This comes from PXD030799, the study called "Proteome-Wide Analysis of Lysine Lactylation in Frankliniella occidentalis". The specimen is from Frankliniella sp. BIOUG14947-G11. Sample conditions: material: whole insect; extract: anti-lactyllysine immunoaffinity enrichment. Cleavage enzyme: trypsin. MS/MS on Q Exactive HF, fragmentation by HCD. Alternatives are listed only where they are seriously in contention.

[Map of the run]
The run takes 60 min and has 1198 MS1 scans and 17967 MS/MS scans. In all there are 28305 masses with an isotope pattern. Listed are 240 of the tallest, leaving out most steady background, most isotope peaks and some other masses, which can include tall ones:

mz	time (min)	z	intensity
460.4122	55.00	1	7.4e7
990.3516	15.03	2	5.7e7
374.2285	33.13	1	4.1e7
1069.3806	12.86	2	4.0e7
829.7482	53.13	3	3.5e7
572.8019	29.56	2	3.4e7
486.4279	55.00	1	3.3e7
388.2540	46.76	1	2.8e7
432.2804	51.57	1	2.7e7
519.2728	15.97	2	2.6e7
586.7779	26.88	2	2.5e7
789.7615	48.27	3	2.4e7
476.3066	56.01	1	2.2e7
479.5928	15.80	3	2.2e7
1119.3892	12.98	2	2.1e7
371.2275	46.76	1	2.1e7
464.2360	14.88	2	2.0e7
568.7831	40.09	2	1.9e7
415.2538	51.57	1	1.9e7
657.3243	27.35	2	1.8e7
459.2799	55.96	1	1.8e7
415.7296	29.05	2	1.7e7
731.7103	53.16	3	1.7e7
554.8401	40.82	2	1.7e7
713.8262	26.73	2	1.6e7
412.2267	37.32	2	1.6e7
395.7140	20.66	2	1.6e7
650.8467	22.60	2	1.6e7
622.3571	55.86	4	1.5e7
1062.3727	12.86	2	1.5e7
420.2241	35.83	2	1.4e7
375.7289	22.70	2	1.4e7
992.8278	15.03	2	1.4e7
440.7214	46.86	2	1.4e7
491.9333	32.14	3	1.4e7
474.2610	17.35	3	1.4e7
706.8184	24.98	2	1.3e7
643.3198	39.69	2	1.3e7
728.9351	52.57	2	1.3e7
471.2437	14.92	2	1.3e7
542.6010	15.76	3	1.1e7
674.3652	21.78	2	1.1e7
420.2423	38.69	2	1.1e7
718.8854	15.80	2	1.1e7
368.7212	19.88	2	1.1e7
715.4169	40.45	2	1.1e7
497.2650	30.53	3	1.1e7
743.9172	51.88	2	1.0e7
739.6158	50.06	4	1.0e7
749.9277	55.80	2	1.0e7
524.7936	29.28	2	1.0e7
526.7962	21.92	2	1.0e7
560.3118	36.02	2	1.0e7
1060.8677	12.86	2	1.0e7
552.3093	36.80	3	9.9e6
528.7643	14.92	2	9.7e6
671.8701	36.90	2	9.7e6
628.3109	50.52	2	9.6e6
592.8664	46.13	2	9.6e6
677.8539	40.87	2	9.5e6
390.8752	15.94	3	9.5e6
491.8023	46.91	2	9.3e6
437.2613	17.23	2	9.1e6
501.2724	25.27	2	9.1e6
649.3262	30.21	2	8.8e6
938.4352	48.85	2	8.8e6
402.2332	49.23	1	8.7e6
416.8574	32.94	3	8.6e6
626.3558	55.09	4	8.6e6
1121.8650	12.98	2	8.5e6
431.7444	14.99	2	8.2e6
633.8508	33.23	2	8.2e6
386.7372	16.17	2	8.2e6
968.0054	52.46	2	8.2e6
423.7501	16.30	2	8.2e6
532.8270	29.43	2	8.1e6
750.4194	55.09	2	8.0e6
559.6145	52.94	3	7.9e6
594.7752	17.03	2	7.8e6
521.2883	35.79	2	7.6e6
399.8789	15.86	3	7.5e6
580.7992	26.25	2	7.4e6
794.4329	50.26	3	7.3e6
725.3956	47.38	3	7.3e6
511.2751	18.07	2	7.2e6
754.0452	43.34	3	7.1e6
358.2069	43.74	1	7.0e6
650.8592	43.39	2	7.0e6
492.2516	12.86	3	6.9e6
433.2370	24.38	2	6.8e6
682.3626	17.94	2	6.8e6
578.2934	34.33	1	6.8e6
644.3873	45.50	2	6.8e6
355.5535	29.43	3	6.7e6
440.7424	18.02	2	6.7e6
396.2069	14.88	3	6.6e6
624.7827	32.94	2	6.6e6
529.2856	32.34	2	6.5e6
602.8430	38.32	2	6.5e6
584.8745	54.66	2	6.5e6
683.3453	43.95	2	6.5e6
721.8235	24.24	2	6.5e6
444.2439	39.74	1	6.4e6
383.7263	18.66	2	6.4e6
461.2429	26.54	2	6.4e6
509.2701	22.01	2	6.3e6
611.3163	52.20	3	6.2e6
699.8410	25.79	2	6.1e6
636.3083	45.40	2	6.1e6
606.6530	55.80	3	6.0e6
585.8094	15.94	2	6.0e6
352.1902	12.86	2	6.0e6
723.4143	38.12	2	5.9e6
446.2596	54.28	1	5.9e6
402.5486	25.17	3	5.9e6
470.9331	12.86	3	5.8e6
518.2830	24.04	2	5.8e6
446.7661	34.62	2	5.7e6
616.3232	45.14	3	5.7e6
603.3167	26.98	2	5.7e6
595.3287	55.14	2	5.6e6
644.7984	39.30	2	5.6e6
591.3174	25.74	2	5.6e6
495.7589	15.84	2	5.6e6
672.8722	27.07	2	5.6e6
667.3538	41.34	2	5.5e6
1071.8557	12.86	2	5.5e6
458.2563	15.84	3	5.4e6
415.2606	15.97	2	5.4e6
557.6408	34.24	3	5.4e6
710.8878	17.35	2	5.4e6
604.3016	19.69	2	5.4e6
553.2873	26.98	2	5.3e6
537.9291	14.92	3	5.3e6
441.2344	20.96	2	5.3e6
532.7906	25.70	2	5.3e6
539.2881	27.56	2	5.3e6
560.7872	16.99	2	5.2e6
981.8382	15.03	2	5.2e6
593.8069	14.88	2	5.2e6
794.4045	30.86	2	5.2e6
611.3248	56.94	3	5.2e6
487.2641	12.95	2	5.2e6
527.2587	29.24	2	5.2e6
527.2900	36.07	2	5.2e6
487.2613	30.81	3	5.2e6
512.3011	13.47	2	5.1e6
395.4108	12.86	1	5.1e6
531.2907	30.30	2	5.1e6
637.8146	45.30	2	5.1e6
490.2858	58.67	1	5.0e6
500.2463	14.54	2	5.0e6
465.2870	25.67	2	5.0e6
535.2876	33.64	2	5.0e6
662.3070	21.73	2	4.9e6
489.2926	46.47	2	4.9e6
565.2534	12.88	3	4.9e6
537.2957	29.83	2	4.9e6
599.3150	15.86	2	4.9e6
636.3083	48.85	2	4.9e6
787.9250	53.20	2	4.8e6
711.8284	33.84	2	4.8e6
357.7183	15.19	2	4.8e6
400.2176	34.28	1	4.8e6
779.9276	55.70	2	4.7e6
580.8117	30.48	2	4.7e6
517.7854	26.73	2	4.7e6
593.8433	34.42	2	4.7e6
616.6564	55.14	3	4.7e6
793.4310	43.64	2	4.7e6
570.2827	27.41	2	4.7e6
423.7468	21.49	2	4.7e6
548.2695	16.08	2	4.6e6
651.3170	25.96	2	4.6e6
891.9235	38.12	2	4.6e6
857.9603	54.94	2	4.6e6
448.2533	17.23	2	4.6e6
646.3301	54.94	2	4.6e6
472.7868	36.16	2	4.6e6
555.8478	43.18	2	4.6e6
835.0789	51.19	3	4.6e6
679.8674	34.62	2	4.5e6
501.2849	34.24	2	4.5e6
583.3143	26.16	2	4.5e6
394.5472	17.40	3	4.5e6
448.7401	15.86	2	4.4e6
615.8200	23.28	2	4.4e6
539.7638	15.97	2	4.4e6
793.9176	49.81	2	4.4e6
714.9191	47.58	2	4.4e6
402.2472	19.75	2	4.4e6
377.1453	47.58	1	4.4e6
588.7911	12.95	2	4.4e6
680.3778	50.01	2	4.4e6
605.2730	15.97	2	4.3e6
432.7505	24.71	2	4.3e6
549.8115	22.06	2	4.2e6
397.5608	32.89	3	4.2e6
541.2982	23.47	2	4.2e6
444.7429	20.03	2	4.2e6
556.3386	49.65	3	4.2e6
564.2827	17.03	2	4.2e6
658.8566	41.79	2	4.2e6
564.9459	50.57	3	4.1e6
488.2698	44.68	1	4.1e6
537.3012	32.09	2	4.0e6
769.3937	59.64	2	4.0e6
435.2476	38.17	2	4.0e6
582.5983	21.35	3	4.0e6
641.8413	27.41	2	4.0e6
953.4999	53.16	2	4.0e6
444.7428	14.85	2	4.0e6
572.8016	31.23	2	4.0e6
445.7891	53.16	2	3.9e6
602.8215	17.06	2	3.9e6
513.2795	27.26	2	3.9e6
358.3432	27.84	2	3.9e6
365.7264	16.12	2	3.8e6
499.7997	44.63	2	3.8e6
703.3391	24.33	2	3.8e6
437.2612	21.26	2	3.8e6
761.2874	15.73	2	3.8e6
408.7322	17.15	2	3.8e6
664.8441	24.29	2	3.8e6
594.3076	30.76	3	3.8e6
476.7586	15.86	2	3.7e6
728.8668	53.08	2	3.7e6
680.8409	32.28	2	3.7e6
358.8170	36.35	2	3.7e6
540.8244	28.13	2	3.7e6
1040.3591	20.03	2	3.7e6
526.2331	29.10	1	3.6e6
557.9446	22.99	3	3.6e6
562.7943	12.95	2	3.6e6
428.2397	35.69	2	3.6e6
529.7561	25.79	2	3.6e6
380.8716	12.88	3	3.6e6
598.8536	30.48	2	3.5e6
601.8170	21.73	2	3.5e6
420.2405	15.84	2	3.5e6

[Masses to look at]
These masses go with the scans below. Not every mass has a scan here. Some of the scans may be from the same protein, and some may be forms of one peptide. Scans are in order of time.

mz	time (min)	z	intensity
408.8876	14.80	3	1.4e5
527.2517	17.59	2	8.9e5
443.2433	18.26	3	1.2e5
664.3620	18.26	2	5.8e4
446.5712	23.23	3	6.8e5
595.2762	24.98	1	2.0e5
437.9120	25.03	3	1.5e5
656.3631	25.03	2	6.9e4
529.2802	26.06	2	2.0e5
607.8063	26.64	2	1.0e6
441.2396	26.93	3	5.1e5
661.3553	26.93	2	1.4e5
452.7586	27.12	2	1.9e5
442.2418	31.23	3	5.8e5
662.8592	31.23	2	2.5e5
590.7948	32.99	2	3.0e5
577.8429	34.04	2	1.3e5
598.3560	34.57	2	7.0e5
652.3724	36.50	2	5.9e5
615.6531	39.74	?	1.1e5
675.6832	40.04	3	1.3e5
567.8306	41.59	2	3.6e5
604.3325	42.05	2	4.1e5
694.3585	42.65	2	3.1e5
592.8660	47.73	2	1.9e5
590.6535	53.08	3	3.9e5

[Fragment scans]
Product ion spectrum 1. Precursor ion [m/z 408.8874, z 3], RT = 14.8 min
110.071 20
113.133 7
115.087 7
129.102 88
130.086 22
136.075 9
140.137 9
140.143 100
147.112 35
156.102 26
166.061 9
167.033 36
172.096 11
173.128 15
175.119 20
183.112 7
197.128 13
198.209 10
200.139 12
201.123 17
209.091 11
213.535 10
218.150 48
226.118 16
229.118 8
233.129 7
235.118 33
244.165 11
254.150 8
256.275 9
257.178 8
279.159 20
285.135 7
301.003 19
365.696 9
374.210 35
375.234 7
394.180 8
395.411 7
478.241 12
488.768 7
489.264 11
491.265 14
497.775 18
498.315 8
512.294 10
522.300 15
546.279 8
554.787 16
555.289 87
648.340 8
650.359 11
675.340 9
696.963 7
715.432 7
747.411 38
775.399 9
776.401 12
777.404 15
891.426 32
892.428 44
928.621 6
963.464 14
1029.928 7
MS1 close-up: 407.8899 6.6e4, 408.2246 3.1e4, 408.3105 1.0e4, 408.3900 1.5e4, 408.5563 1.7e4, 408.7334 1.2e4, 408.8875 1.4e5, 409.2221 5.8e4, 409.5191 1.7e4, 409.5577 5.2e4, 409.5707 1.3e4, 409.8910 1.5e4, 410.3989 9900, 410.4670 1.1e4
Likeliest peptide: DKPHPQFK(lac)R (confidence 90%)
Source protein: DnaJ protein homolog 1 (LOC113213486, A0A6J1T453, Frankliniella occidentalis)
Identified fragments:
m/z 110.071: Imm-H
m/z 175.119: y1
m/z 226.118: b2-H2O
m/z 365.696: y5-NH3^2+
m/z 374.210: y5^2+
m/z 375.234: y2
m/z 478.241: b4
m/z 491.265: y7^2+
m/z 522.300: y3
m/z 650.359: y4
m/z 747.411: y5

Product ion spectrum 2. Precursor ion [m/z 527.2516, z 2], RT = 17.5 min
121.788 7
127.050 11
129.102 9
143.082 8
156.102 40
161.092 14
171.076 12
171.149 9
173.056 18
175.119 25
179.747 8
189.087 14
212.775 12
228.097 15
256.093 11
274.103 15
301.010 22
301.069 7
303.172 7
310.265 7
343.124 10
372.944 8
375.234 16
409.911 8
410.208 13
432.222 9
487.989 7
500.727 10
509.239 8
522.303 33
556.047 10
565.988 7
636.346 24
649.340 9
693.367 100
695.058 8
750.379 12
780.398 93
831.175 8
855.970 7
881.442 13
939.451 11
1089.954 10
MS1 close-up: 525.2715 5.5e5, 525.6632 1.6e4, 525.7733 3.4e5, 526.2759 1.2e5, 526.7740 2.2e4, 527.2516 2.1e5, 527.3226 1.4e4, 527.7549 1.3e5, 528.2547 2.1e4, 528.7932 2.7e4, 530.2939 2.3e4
Likeliest peptide: GDTSGNFK(lac)R (confidence 90%)
Source protein: Annexin (LOC113210171, A0A9C6XCZ6, Frankliniella occidentalis)
Identified fragments:
m/z 161.092: internal-TS-CO
m/z 171.076: internal-TS-H2O
m/z 173.056: b2
m/z 175.119: y1
m/z 189.087: internal-TS
m/z 256.093: b3-H2O
m/z 274.103: b3
m/z 343.124: b4-H2O
m/z 375.234: y2
m/z 432.222: y7-H2O^2+
m/z 522.303: y3
m/z 636.346: y4
m/z 693.367: y5
m/z 780.398: y6
m/z 881.442: y7

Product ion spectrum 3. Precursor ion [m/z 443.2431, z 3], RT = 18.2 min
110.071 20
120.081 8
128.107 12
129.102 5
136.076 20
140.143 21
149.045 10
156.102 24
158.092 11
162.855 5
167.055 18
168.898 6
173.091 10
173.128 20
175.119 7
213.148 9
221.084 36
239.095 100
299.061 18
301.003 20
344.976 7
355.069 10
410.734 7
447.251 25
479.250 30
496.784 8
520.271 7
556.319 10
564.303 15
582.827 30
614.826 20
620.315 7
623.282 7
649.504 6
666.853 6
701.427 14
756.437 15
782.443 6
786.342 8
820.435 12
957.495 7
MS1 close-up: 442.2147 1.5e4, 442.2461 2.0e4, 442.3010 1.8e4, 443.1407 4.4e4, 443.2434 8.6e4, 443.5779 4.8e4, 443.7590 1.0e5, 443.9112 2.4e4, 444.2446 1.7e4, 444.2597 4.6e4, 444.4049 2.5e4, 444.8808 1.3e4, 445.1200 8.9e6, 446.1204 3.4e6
Likeliest peptide: VTAVHK(lac)ANIM(ox)R (confidence 90%)
Source protein: Isocitrate dehydrogenase [NAD] subunit, mitochondrial (LOC113206934, A0A6J1SCV0, Frankliniella occidentalis)
Identified fragments:
m/z 110.071: Imm-H
m/z 158.092: y1-NH3
m/z 173.128: a2
m/z 175.119: y1
m/z 447.251: b8^2+
m/z 479.250: y7^2+
m/z 520.271: y8-NH3^2+
m/z 556.319: y5-CH4SO
m/z 564.303: y9^2+
m/z 582.827: y10-CH4SO^2+
m/z 614.826: y10^2+
m/z 620.315: y5
m/z 756.437: y6-CH4SO
m/z 820.435: y6
m/z 957.495: y7

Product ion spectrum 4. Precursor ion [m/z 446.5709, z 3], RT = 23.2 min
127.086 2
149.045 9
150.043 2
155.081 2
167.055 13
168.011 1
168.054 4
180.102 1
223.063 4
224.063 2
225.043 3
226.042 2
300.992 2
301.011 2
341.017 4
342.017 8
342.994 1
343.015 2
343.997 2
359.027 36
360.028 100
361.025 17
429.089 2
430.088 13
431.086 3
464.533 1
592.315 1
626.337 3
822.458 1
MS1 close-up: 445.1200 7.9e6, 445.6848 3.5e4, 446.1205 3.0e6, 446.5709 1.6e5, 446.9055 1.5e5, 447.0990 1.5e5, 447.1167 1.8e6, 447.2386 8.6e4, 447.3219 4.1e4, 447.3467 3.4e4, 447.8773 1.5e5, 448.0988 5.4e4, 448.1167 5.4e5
Likeliest peptide: GPLM(ox)TPVGK(lac)GHR (confidence 30%)
Source protein: Isocitrate dehydrogenase [NAD] subunit, mitochondrial (LOC113206934, A0A6J1SCV0, Frankliniella occidentalis), if the peptide is right
Identified fragments:
m/z 127.086: a2
m/z 155.081: b2
m/z 592.315: y10^2+
m/z 626.337: y5
m/z 822.458: y7

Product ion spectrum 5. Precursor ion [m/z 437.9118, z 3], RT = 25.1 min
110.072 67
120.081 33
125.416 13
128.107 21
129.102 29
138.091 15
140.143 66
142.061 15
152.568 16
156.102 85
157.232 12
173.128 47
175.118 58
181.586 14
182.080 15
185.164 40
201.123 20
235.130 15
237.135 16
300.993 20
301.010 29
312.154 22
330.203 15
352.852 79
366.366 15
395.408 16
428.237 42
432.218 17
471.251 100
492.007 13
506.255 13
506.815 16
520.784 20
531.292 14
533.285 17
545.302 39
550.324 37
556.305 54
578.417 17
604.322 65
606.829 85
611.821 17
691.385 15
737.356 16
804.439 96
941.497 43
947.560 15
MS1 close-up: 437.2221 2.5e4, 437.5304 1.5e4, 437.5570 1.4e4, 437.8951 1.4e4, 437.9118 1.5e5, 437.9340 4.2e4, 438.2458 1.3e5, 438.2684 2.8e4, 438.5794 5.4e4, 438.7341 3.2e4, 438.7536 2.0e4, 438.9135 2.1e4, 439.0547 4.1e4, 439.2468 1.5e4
Against scan 3, this peptide measures about 15.99 Da lighter. The peaks in common include scan 3's y1. Shifted by that mass, divided by the ion's charge: scan 3's y5 to 604.322, y6 to 804.439, y7 to 941.497, y7^2+ to 471.251, y9^2+ to 556.305.
Likeliest peptide: VTAVHK(lac)ANIMR (confidence 90%)
Source protein: Isocitrate dehydrogenase [NAD] subunit, mitochondrial (LOC113206934, A0A6J1SCV0, Frankliniella occidentalis)
Identified fragments:
m/z 110.072: Imm-H
m/z 173.128: a2
m/z 175.118: y1
m/z 201.123: b2
m/z 237.135: internal-VH
m/z 471.251: y7^2+
m/z 520.784: y8^2+
m/z 533.285: y4
m/z 556.305: y9^2+
m/z 604.322: y5
m/z 606.829: y10^2+
m/z 804.439: y6
m/z 941.497: y7

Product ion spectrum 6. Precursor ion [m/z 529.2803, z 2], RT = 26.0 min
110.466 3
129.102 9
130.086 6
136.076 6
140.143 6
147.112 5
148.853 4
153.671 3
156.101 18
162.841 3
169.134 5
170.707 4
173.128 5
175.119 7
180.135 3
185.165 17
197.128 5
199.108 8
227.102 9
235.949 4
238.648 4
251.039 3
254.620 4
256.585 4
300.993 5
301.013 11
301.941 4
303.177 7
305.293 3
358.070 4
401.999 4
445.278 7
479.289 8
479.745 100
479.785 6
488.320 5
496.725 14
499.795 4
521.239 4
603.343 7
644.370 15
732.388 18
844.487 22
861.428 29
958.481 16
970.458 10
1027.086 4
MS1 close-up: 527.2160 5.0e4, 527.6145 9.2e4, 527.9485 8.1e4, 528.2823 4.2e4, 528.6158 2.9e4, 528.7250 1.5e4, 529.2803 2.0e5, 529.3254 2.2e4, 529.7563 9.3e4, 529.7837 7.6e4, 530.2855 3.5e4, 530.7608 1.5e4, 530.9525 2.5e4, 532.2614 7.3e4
Likeliest peptide: VPEEDLK(lac)R (confidence 90%)
Source protein: T-complex protein 1 subunit eta (LOC113210644, A0A6J1SUG6, Frankliniella occidentalis)
Identified fragments:
m/z 169.134: a2
m/z 175.119: y1
m/z 197.128: b2
m/z 199.108: internal-PE-CO
m/z 227.102: internal-PE
m/z 479.745: y7^2+
m/z 488.320: y3
m/z 603.343: y4
m/z 732.388: y5
m/z 861.428: y6
m/z 958.481: y7

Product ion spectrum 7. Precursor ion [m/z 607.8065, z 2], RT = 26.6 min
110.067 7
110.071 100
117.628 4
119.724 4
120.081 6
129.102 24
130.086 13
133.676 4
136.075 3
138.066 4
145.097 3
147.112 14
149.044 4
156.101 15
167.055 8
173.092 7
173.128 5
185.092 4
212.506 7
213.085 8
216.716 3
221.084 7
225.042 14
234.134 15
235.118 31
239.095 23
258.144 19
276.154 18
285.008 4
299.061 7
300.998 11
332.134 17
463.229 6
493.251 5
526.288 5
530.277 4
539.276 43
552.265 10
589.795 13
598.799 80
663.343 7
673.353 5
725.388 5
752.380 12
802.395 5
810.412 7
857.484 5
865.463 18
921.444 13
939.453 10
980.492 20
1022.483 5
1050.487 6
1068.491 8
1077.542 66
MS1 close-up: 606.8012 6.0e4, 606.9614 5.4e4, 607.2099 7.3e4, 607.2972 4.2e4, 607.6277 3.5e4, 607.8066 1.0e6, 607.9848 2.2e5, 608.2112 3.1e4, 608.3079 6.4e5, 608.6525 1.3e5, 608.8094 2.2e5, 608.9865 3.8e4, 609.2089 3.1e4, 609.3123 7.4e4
Likeliest peptide: HPDIK(lac)FEEK (confidence 90%)
Source protein: Isocitrate dehydrogenase [NAD] subunit, mitochondrial (LOC113206934, A0A6J1SCV0, Frankliniella occidentalis)
Identified fragments:
m/z 110.071: Imm-H
m/z 120.081: Imm-F
m/z 129.102: y1-H2O
m/z 130.086: y1-NH3
m/z 147.112: y1
m/z 185.092: internal-PD-CO
m/z 213.085: internal-PD
m/z 235.118: b2
m/z 258.144: y2-H2O
m/z 276.154: y2
m/z 332.134: b3-H2O
m/z 463.229: b4
m/z 526.288: internal-PDIK(lac)
m/z 539.276: y8^2+
m/z 552.265: y4
m/z 598.799: p-H2O^2+
m/z 663.343: b5
m/z 673.353: internal-PDIK(lac)F
m/z 752.380: y5
m/z 802.395: internal-PDIK(lac)FE
m/z 810.412: b6
m/z 865.463: y6
m/z 921.444: b7-H2O
m/z 939.453: b7
m/z 980.492: y7
m/z 1050.487: b8-H2O
m/z 1068.491: b8
m/z 1077.542: y8

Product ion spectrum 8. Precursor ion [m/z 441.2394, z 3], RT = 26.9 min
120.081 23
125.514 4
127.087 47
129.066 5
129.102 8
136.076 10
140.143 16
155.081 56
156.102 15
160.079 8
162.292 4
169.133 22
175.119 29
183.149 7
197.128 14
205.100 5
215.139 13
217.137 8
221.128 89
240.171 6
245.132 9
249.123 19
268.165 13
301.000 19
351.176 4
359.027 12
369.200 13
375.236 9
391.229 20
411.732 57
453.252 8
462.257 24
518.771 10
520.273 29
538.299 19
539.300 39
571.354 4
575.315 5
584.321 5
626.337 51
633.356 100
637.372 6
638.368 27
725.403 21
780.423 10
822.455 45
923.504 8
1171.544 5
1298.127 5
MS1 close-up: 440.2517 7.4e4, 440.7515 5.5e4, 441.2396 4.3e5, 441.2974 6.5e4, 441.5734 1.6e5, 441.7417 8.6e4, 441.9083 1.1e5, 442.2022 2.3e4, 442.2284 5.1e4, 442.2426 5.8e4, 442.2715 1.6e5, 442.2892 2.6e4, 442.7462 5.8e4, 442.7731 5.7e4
Likeliest peptide: GPLMTPVGK(lac)GHR (confidence 90%)
Source protein: Isocitrate dehydrogenase [NAD] subunit, mitochondrial (LOC113206934, A0A6J1SCV0, Frankliniella occidentalis)
Identified fragments:
m/z 127.087: a2
m/z 155.081: b2
m/z 169.133: internal-PV-CO
m/z 175.119: y1
m/z 197.128: internal-PV
m/z 217.137: internal-LM-CO
m/z 240.171: a3
m/z 245.132: internal-LM
m/z 268.165: b3
m/z 369.200: y3
m/z 411.732: y7^2+
m/z 453.252: y8-H2O^2+
m/z 462.257: y8^2+
m/z 518.771: y9-H2O^2+
m/z 575.315: y10-H2O^2+
m/z 584.321: y10^2+
m/z 626.337: y5
m/z 725.403: y6
m/z 822.455: y7
m/z 923.504: y8

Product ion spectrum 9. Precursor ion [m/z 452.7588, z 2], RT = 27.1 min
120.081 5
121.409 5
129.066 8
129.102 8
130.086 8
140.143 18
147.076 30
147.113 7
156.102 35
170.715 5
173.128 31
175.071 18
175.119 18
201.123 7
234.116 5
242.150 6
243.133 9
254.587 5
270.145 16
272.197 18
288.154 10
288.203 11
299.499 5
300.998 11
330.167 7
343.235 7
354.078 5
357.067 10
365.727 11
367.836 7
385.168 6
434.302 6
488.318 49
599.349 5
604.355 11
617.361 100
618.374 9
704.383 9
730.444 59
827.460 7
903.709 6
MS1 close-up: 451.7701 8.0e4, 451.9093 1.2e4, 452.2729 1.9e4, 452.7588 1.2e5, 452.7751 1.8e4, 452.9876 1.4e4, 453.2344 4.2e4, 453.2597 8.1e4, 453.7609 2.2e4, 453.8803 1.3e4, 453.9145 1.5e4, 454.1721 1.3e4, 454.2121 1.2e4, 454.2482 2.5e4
Likeliest peptide: SSLEK(lac)LR (confidence 90%)
Source protein: Aldo-keto reductase family 1 member A1 isoform X1 (LOC113207179, A0A6J1SFB0, Frankliniella occidentalis)
Identified fragments:
m/z 147.076: a2
m/z 173.128: internal-SL-CO
m/z 175.071: b2
m/z 175.119: y1
m/z 201.123: internal-SL
m/z 243.133: internal-LE
m/z 270.145: b3-H2O
m/z 288.154: b3
m/z 288.203: y2
m/z 330.167: internal-EK(lac)
m/z 365.727: y5^2+
m/z 488.318: y3
m/z 599.349: y4-H2O
m/z 617.361: y4
m/z 730.444: y5

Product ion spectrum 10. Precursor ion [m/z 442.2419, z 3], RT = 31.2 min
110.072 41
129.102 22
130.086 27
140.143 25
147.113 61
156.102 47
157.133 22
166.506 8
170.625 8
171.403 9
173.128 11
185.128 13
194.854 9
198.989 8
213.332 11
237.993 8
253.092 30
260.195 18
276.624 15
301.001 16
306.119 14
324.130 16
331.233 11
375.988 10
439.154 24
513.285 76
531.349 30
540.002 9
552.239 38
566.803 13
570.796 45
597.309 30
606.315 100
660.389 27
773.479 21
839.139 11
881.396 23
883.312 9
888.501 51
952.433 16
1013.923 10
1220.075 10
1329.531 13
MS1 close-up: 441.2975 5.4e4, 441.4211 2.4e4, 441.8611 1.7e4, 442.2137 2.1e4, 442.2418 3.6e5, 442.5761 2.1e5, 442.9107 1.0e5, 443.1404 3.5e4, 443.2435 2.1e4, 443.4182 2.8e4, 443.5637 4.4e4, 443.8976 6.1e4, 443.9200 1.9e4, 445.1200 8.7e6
Likeliest peptide: LADHDIEK(lac)AIK (confidence 90%)
Source protein: Annexin (LOC113210171, A0A9C6XCZ6, Frankliniella occidentalis)
Identified fragments:
m/z 110.072: Imm-H
m/z 129.102: y1-H2O
m/z 130.086: y1-NH3
m/z 147.113: y1
m/z 157.133: a2
m/z 185.128: b2
m/z 253.092: internal-DH
m/z 260.195: y2
m/z 276.624: b5^2+
m/z 324.130: internal-ADH
m/z 331.233: y3
m/z 439.154: internal-ADHD
m/z 513.285: y8^2+
m/z 531.349: y4
m/z 552.239: b5
m/z 570.796: y9^2+
m/z 597.309: y10-H2O^2+
m/z 606.315: y10^2+
m/z 660.389: y5
m/z 773.479: y6
m/z 888.501: y7

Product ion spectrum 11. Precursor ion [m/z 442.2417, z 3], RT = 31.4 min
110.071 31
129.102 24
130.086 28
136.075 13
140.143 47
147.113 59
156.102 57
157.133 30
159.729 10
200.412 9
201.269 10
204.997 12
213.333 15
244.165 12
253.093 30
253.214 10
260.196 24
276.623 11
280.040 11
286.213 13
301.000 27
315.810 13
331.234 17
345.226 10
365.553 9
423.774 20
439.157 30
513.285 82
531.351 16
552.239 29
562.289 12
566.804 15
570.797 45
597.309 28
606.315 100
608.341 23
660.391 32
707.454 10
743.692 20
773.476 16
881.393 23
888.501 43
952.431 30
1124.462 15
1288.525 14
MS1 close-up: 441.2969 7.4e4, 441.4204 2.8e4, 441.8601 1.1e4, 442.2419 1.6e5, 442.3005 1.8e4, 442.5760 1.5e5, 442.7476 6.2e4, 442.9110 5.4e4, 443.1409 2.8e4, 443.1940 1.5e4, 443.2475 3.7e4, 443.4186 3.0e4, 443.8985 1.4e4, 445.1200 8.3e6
Same precursor as scan 10 and at about the same time. The peaks in common include that scan's y3, y4, y5, y6, y7, y8^2+, y9^2+ and y10^2+.
Likeliest peptide: LADHDIEK(lac)AIK (confidence 90%)
Source protein: Annexin (LOC113210171, A0A9C6XCZ6, Frankliniella occidentalis)
Identified fragments:
m/z 110.071: Imm-H
m/z 129.102: y1-H2O
m/z 130.086: y1-NH3
m/z 147.113: y1
m/z 157.133: a2
m/z 253.093: internal-DH
m/z 260.196: y2
m/z 276.623: b5^2+
m/z 331.234: y3
m/z 439.157: internal-ADHD
m/z 513.285: y8^2+
m/z 531.351: y4
m/z 552.239: b5
m/z 562.289: y9-NH3^2+
m/z 570.797: y9^2+
m/z 597.309: y10-H2O^2+
m/z 606.315: y10^2+
m/z 660.391: y5
m/z 773.476: y6
m/z 888.501: y7

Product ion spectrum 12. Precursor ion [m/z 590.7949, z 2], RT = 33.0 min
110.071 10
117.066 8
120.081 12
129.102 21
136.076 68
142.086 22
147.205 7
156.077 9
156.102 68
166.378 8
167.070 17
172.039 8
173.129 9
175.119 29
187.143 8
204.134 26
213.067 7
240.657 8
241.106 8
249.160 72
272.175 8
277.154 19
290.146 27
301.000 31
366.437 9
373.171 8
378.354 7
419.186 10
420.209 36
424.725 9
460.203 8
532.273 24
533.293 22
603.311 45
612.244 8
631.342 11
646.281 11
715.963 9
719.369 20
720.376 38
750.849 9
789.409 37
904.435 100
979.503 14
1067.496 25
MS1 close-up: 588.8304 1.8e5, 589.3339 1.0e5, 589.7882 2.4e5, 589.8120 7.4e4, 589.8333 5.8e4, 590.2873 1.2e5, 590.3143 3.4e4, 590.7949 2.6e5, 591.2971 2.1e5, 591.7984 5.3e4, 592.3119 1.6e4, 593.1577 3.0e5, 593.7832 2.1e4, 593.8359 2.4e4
Likeliest peptide: LYDK(cm)ALEDR (confidence 75%)
Source protein: Annexin (LOC113210171, A0A9C6XCZ6, Frankliniella occidentalis), if the peptide is right
Identified fragments:
m/z 136.076: Imm-Y
m/z 175.119: y1
m/z 249.160: a2
m/z 277.154: b2
m/z 290.146: y2
m/z 373.171: internal-DK(cm)A
m/z 419.186: y3
m/z 532.273: y4
m/z 603.311: y5
m/z 789.409: y6
m/z 904.435: y7
m/z 1067.496: y8

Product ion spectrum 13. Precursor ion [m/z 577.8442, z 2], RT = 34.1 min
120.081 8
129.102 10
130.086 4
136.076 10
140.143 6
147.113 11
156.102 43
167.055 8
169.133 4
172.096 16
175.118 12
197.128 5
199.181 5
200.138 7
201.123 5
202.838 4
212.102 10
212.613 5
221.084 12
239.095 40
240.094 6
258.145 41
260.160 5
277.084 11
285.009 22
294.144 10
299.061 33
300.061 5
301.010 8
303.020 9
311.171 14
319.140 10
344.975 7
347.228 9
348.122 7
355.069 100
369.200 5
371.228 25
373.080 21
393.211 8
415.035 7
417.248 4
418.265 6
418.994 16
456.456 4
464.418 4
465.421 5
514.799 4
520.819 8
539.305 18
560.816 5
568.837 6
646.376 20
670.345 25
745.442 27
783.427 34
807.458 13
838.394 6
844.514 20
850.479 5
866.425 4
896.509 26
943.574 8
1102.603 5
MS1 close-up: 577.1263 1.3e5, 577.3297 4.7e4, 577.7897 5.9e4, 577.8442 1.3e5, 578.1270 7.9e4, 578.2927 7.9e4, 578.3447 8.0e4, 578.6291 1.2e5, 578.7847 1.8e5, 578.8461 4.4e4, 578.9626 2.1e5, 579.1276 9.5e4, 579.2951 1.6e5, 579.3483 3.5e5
Likeliest peptide: NPVVVEVAK(lac)K (confidence 90%)
Source protein: Aldo-keto reductase family 1 member A1 isoform X1 (LOC113207179, A0A6J1SFB0, Frankliniella occidentalis)
Identified fragments:
m/z 129.102: y1-H2O
m/z 130.086: y1-NH3
m/z 147.113: y1
m/z 212.102: b2
m/z 294.144: b3-NH3
m/z 311.171: b3
m/z 347.228: y2
m/z 393.211: b4-NH3
m/z 418.265: y3
m/z 520.819: y9^2+
m/z 568.837: p-H2O^2+
m/z 646.376: y5
m/z 745.442: y6
m/z 844.514: y7
m/z 943.574: y8

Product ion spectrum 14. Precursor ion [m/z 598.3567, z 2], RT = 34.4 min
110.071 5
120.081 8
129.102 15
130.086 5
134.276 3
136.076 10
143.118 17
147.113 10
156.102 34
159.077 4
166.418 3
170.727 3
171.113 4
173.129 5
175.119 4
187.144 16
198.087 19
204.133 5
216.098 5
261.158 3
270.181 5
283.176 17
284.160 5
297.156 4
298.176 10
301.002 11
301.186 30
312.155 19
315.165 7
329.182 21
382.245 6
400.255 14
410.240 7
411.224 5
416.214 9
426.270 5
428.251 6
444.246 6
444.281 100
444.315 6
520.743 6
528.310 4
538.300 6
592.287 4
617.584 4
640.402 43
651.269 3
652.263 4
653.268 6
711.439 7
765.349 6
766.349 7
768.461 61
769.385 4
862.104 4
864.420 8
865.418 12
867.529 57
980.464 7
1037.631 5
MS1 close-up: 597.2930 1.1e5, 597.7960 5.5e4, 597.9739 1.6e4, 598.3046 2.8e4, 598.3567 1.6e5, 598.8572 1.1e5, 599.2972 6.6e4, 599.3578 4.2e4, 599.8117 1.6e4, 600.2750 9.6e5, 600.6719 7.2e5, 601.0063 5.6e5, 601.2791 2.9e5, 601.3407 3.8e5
Likeliest peptide: GTGIVGAPVPK(lac)K (confidence 90%)
Source protein: Small ribosomal subunit protein uS5 (LOC113216669, A0A6J1TG23, Frankliniella occidentalis)
Identified fragments:
m/z 129.102: y1-H2O
m/z 130.086: y1-NH3
m/z 143.118: internal-GI-CO
m/z 147.113: y1
m/z 159.077: b2
m/z 171.113: internal-GI
m/z 198.087: b3-H2O
m/z 216.098: b3
m/z 270.181: internal-GIV
m/z 298.176: internal-PK(lac)
m/z 301.186: a4
m/z 329.182: b4
m/z 400.255: a5
m/z 410.240: b5-H2O
m/z 426.270: y3-H2O
m/z 428.251: b5
m/z 444.281: y3
m/z 538.300: b7-H2O
m/z 640.402: y5
m/z 711.439: y6
m/z 768.461: y7
m/z 867.529: y8
m/z 1037.631: y10

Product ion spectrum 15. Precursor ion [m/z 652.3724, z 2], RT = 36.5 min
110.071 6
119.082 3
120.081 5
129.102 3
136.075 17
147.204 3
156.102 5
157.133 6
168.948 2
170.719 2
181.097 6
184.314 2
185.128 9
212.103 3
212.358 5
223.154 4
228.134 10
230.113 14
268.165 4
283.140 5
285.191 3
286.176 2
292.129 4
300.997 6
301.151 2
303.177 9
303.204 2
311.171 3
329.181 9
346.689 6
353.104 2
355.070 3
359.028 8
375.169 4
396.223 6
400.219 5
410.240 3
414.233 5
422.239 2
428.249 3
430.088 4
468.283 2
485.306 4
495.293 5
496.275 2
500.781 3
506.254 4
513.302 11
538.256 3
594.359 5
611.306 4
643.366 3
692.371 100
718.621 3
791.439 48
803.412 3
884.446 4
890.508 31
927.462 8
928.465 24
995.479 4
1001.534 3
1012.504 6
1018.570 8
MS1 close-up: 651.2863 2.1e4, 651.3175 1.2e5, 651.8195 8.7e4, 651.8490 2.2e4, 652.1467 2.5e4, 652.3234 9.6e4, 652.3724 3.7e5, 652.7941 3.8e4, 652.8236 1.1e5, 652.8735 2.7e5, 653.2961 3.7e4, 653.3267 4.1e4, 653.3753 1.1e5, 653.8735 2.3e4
Likeliest peptide: LATQVVPGYK(lac)R (confidence 90%)
Source protein: Protein yellow (LOC127751970, A0A9C6XV56, Frankliniella occidentalis)
Identified fragments:
m/z 136.075: Imm-Y
m/z 157.133: a2
m/z 185.128: b2
m/z 212.103: internal-TQ-H2O
m/z 228.134: internal-QV
m/z 230.113: internal-TQ
m/z 268.165: b3-H2O
m/z 283.140: internal-ATQ-H2O
m/z 286.176: b3
m/z 301.151: internal-ATQ
m/z 311.171: internal-TQV-H2O
m/z 329.181: internal-TQV
m/z 346.689: y5^2+
m/z 396.223: y6^2+
m/z 400.219: internal-ATQV
m/z 414.233: b4
m/z 428.249: internal-TQVV
m/z 485.306: a5
m/z 495.293: b5-H2O
m/z 496.275: b5-NH3
m/z 513.302: b5
m/z 594.359: b6-H2O
m/z 643.366: p-H2O^2+
m/z 692.371: y5
m/z 791.439: y6
m/z 890.508: y7
m/z 1001.534: y8-NH3
m/z 1018.570: y8

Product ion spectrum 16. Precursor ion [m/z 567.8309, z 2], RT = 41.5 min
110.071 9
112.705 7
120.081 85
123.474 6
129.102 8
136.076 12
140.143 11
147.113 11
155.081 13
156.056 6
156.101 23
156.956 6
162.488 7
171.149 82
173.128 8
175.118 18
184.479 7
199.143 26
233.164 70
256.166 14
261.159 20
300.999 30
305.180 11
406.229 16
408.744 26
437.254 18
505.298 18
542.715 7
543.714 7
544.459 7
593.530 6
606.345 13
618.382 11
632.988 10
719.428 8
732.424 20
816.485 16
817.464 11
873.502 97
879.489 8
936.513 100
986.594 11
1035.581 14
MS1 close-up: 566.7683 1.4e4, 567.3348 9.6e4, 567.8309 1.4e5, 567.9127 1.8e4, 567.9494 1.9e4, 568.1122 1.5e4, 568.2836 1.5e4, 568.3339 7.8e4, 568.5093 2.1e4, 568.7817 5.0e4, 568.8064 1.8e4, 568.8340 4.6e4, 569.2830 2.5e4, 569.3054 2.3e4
Likeliest peptide: VVGFNIK(lac)TGK (confidence 90%)
Source protein: Protein yellow (LOC127751970, A0A9C6XV56, Frankliniella occidentalis)
Identified fragments:
m/z 120.081: Imm-F
m/z 129.102: y1-H2O
m/z 147.113: y1
m/z 171.149: a2
m/z 199.143: b2
m/z 256.166: b3
m/z 305.180: y3
m/z 505.298: y4
m/z 618.382: y5
m/z 732.424: y6
m/z 879.489: y7
m/z 936.513: y8
m/z 1035.581: y9

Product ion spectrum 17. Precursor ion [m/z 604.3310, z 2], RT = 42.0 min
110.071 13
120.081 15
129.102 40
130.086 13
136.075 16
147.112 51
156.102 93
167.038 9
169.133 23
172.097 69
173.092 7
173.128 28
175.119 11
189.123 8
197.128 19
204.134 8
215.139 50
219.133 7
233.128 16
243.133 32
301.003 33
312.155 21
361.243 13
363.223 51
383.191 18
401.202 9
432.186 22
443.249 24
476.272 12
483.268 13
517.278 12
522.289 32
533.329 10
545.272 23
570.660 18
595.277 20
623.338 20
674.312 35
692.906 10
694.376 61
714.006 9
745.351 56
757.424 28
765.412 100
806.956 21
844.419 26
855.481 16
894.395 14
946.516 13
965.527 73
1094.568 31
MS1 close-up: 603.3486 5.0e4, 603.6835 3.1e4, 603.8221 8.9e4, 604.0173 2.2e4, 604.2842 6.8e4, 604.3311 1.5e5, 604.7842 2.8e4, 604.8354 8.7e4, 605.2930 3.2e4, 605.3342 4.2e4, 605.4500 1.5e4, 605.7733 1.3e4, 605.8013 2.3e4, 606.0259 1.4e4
Likeliest peptide: IEK(lac)AAFDTIK (confidence 90%)
Source protein: Isocitrate dehydrogenase [NAD] subunit, mitochondrial (LOC113206934, A0A6J1SCV0, Frankliniella occidentalis)
Identified fragments:
m/z 120.081: Imm-F
m/z 129.102: y1-H2O
m/z 130.086: y1-NH3
m/z 147.112: y1
m/z 215.139: a2
m/z 243.133: b2
m/z 361.243: y3
m/z 383.191: internal-EK(lac)A-H2O
m/z 401.202: internal-EK(lac)A
m/z 443.249: b3
m/z 476.272: y4
m/z 483.268: y8^2+
m/z 623.338: y5
m/z 694.376: y6
m/z 765.412: y7
m/z 965.527: y8
m/z 1094.568: y9

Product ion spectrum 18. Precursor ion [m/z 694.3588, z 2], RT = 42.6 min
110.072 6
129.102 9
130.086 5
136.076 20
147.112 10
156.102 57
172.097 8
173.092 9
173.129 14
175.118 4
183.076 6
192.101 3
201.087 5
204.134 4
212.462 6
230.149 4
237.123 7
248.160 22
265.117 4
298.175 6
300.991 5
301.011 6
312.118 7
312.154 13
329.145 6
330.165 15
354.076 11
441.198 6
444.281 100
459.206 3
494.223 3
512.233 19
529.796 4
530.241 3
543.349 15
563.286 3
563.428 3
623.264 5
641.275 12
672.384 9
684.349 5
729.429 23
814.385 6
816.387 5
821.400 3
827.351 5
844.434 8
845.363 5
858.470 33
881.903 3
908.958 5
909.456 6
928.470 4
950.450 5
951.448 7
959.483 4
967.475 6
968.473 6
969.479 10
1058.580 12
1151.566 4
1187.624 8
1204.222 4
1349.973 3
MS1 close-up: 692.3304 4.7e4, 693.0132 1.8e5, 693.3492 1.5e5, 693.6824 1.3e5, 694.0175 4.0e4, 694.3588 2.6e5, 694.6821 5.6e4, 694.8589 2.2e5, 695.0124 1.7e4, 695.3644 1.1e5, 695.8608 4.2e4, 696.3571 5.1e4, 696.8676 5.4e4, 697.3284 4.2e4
Likeliest peptide: EAEK(lac)EWVPVTK (confidence 90%)
Source protein: Small ribosomal subunit protein uS5 (LOC113216669, A0A6J1TG23, Frankliniella occidentalis)
Identified fragments:
m/z 129.102: y1-H2O
m/z 130.086: y1-NH3
m/z 147.112: y1
m/z 173.092: a2
m/z 183.076: b2-H2O
m/z 201.087: b2
m/z 230.149: y2-H2O
m/z 248.160: y2
m/z 298.175: internal-PVT
m/z 312.118: b3-H2O
m/z 312.154: internal-EK(lac)-H2O
m/z 330.165: internal-EK(lac)
m/z 441.198: internal-EK(lac)E-H2O
m/z 444.281: y4
m/z 459.206: internal-EK(lac)E
m/z 512.233: b4-H2O
m/z 529.796: y8^2+
m/z 530.241: b4
m/z 543.349: y5
m/z 641.275: b5-H2O
m/z 729.429: y6
m/z 827.351: b6-H2O
m/z 845.363: b6
m/z 858.470: y7
m/z 1058.580: y8
m/z 1187.624: y9

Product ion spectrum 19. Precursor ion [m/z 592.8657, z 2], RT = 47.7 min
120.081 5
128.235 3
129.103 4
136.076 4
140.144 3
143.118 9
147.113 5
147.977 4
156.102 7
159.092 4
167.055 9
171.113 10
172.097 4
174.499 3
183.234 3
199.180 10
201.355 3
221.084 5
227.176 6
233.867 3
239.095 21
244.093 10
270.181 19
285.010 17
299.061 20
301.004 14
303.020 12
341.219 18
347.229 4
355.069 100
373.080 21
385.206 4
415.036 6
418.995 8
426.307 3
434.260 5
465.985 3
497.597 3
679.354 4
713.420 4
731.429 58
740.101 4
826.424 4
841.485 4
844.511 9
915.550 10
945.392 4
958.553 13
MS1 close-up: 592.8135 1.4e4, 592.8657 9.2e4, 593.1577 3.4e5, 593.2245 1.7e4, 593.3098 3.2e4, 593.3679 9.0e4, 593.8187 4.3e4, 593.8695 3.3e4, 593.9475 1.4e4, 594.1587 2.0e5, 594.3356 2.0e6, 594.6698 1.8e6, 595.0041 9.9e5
Likeliest peptide: GIVAIPK(lac)SLSK (confidence 90%)
Source protein: Aldo-keto reductase family 1 member A1 isoform X1 (LOC113207179, A0A6J1SFB0, Frankliniella occidentalis)
Identified fragments:
m/z 129.103: y1-H2O
m/z 143.118: a2
m/z 147.113: y1
m/z 171.113: b2
m/z 270.181: b3
m/z 341.219: b4
m/z 347.229: y3
m/z 385.206: internal-PK(lac)S
m/z 434.260: y4
m/z 713.420: y6-H2O
m/z 731.429: y6
m/z 844.511: y7
m/z 915.550: y8

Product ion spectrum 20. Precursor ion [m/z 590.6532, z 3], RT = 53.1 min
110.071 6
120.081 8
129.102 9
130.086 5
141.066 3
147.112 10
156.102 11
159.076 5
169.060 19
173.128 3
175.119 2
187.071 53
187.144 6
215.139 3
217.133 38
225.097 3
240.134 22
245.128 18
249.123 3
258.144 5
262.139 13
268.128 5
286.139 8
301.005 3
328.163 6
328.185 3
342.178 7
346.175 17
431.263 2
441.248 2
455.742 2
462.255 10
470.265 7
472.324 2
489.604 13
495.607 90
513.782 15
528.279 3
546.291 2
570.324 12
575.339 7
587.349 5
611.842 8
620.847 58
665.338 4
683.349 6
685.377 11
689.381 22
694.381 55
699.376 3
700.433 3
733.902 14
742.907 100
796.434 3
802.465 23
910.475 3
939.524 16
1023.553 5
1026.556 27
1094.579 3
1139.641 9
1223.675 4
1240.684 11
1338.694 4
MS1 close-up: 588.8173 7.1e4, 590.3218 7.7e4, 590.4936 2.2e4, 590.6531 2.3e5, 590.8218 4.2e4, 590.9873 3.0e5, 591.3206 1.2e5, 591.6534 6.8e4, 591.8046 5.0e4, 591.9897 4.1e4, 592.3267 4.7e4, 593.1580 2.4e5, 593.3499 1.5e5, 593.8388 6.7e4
Likeliest peptide: EGVPFTLSHLNLK(lac)DK (confidence 90%)
Source protein: Protein yellow (LOC127751970, A0A9C6XV56, Frankliniella occidentalis)
Identified fragments:
m/z 110.071: Imm-H
m/z 120.081: Imm-F
m/z 129.102: y1-H2O
m/z 130.086: y1-NH3
m/z 147.112: y1
m/z 159.076: a2
m/z 169.060: b2-H2O
m/z 187.071: b2
m/z 187.144: internal-TL-CO
m/z 215.139: internal-TL
m/z 217.133: internal-PF-CO
m/z 225.097: internal-SH
m/z 245.128: internal-PF
m/z 249.123: internal-FT
m/z 258.144: a3
m/z 262.139: y2
m/z 268.128: b3-H2O
m/z 286.139: b3
m/z 328.163: internal-PFT-H2O
m/z 346.175: internal-PFT
m/z 462.255: y3
m/z 470.265: y7^2+
m/z 495.607: y12^3+
m/z 513.782: y8^2+
m/z 546.291: internal-PFTLS
m/z 570.324: y9^2+
m/z 575.339: y4
m/z 611.842: y10-H2O^2+
m/z 620.847: y10^2+
m/z 683.349: internal-PFTLSH
m/z 685.377: y11-H2O^2+
m/z 689.381: y5
m/z 694.381: y11^2+
m/z 733.902: y12-H2O^2+
m/z 742.907: y12^2+
m/z 802.465: y6
m/z 939.524: y7
m/z 1026.556: y8
m/z 1139.641: y9
m/z 1240.684: y10

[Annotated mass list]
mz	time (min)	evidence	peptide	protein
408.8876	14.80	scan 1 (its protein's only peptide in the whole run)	DKPHPQFK(lac)R	DnaJ protein homolog 1 (A0A6J1T453) (rests on one peptide)
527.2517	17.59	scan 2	GDTSGNFK(lac)R	Annexin (A0A9C6XCZ6)
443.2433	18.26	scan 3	VTAVHK(lac)ANIM(ox)R	Isocitrate dehydrogenase [NAD] subunit, mitochondrial (A0A6J1SCV0)
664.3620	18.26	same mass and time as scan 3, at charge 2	VTAVHK(lac)ANIM(ox)R	Isocitrate dehydrogenase [NAD] subunit, mitochondrial (A0A6J1SCV0)
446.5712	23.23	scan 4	GPLM(ox)TPVGK(lac)GHR (only a guess)	Isocitrate dehydrogenase [NAD] subunit, mitochondrial (A0A6J1SCV0), if the peptide is right
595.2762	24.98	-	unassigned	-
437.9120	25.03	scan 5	VTAVHK(lac)ANIMR	Isocitrate dehydrogenase [NAD] subunit, mitochondrial (A0A6J1SCV0)
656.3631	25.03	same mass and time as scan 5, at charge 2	VTAVHK(lac)ANIMR	Isocitrate dehydrogenase [NAD] subunit, mitochondrial (A0A6J1SCV0)
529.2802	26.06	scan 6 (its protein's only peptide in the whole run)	VPEEDLK(lac)R	T-complex protein 1 subunit eta (A0A6J1SUG6) (rests on one peptide)
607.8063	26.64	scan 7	HPDIK(lac)FEEK	Isocitrate dehydrogenase [NAD] subunit, mitochondrial (A0A6J1SCV0)
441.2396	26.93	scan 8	GPLMTPVGK(lac)GHR	Isocitrate dehydrogenase [NAD] subunit, mitochondrial (A0A6J1SCV0)
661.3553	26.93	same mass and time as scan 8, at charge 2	GPLMTPVGK(lac)GHR	Isocitrate dehydrogenase [NAD] subunit, mitochondrial (A0A6J1SCV0)
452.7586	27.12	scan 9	SSLEK(lac)LR	Aldo-keto reductase family 1 member A1 isoform X1 (A0A6J1SFB0)
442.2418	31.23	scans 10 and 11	LADHDIEK(lac)AIK	Annexin (A0A9C6XCZ6)
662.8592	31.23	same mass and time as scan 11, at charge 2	LADHDIEK(lac)AIK	Annexin (A0A9C6XCZ6)
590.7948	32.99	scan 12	LYDK(cm)ALEDR (uncertain)	Annexin (A0A9C6XCZ6), if the peptide is right
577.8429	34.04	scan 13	NPVVVEVAK(lac)K	Aldo-keto reductase family 1 member A1 isoform X1 (A0A6J1SFB0)
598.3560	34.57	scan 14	GTGIVGAPVPK(lac)K	Small ribosomal subunit protein uS5 (A0A6J1TG23)
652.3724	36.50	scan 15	LATQVVPGYK(lac)R	Protein yellow (A0A9C6XV56)
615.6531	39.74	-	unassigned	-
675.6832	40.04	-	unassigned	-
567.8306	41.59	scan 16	VVGFNIK(lac)TGK	Protein yellow (A0A9C6XV56)
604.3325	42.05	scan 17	IEK(lac)AAFDTIK	Isocitrate dehydrogenase [NAD] subunit, mitochondrial (A0A6J1SCV0)
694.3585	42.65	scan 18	EAEK(lac)EWVPVTK	Small ribosomal subunit protein uS5 (A0A6J1TG23)
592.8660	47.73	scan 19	GIVAIPK(lac)SLSK	Aldo-keto reductase family 1 member A1 isoform X1 (A0A6J1SFB0)
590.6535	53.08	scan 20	EGVPFTLSHLNLK(lac)DK	Protein yellow (A0A9C6XV56)

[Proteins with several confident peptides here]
- Scans 2, 10 and 11: 2 peptides of Annexin (LOC113210171, A0A9C6XCZ6, Frankliniella occidentalis). These scans cover residues 147-155 and 220-230 of its 321 residues. Scan 12 may belong here too.
- Scans 3, 5, 7, 8 and 17: 4 peptides of Isocitrate dehydrogenase [NAD] subunit, mitochondrial (LOC113206934, A0A6J1SCV0, Frankliniella occidentalis). These scans cover residues 127-138, 225-235, 252-260 and 356-365 of its 394 residues. Scan 4 may belong here too.
- Scans 9, 13 and 19: 3 peptides of Aldo-keto reductase family 1 member A1 isoform X1 (LOC113207179, A0A6J1SFB0, Frankliniella occidentalis). These scans cover residues 98-104, 240-249 and 266-276 of its 331 residues.
- Scans 14 and 18: 2 peptides of Small ribosomal subunit protein uS5 (LOC113216669, A0A6J1TG23, Frankliniella occidentalis). These scans cover residues 42-52 and 188-199 of its 273 residues.
- Scans 15, 16 and 20: 3 peptides of Protein yellow (LOC127751970, A0A9C6XV56, Frankliniella occidentalis). These scans cover residues 81-95, 154-163 and 331-341 of its 376 residues.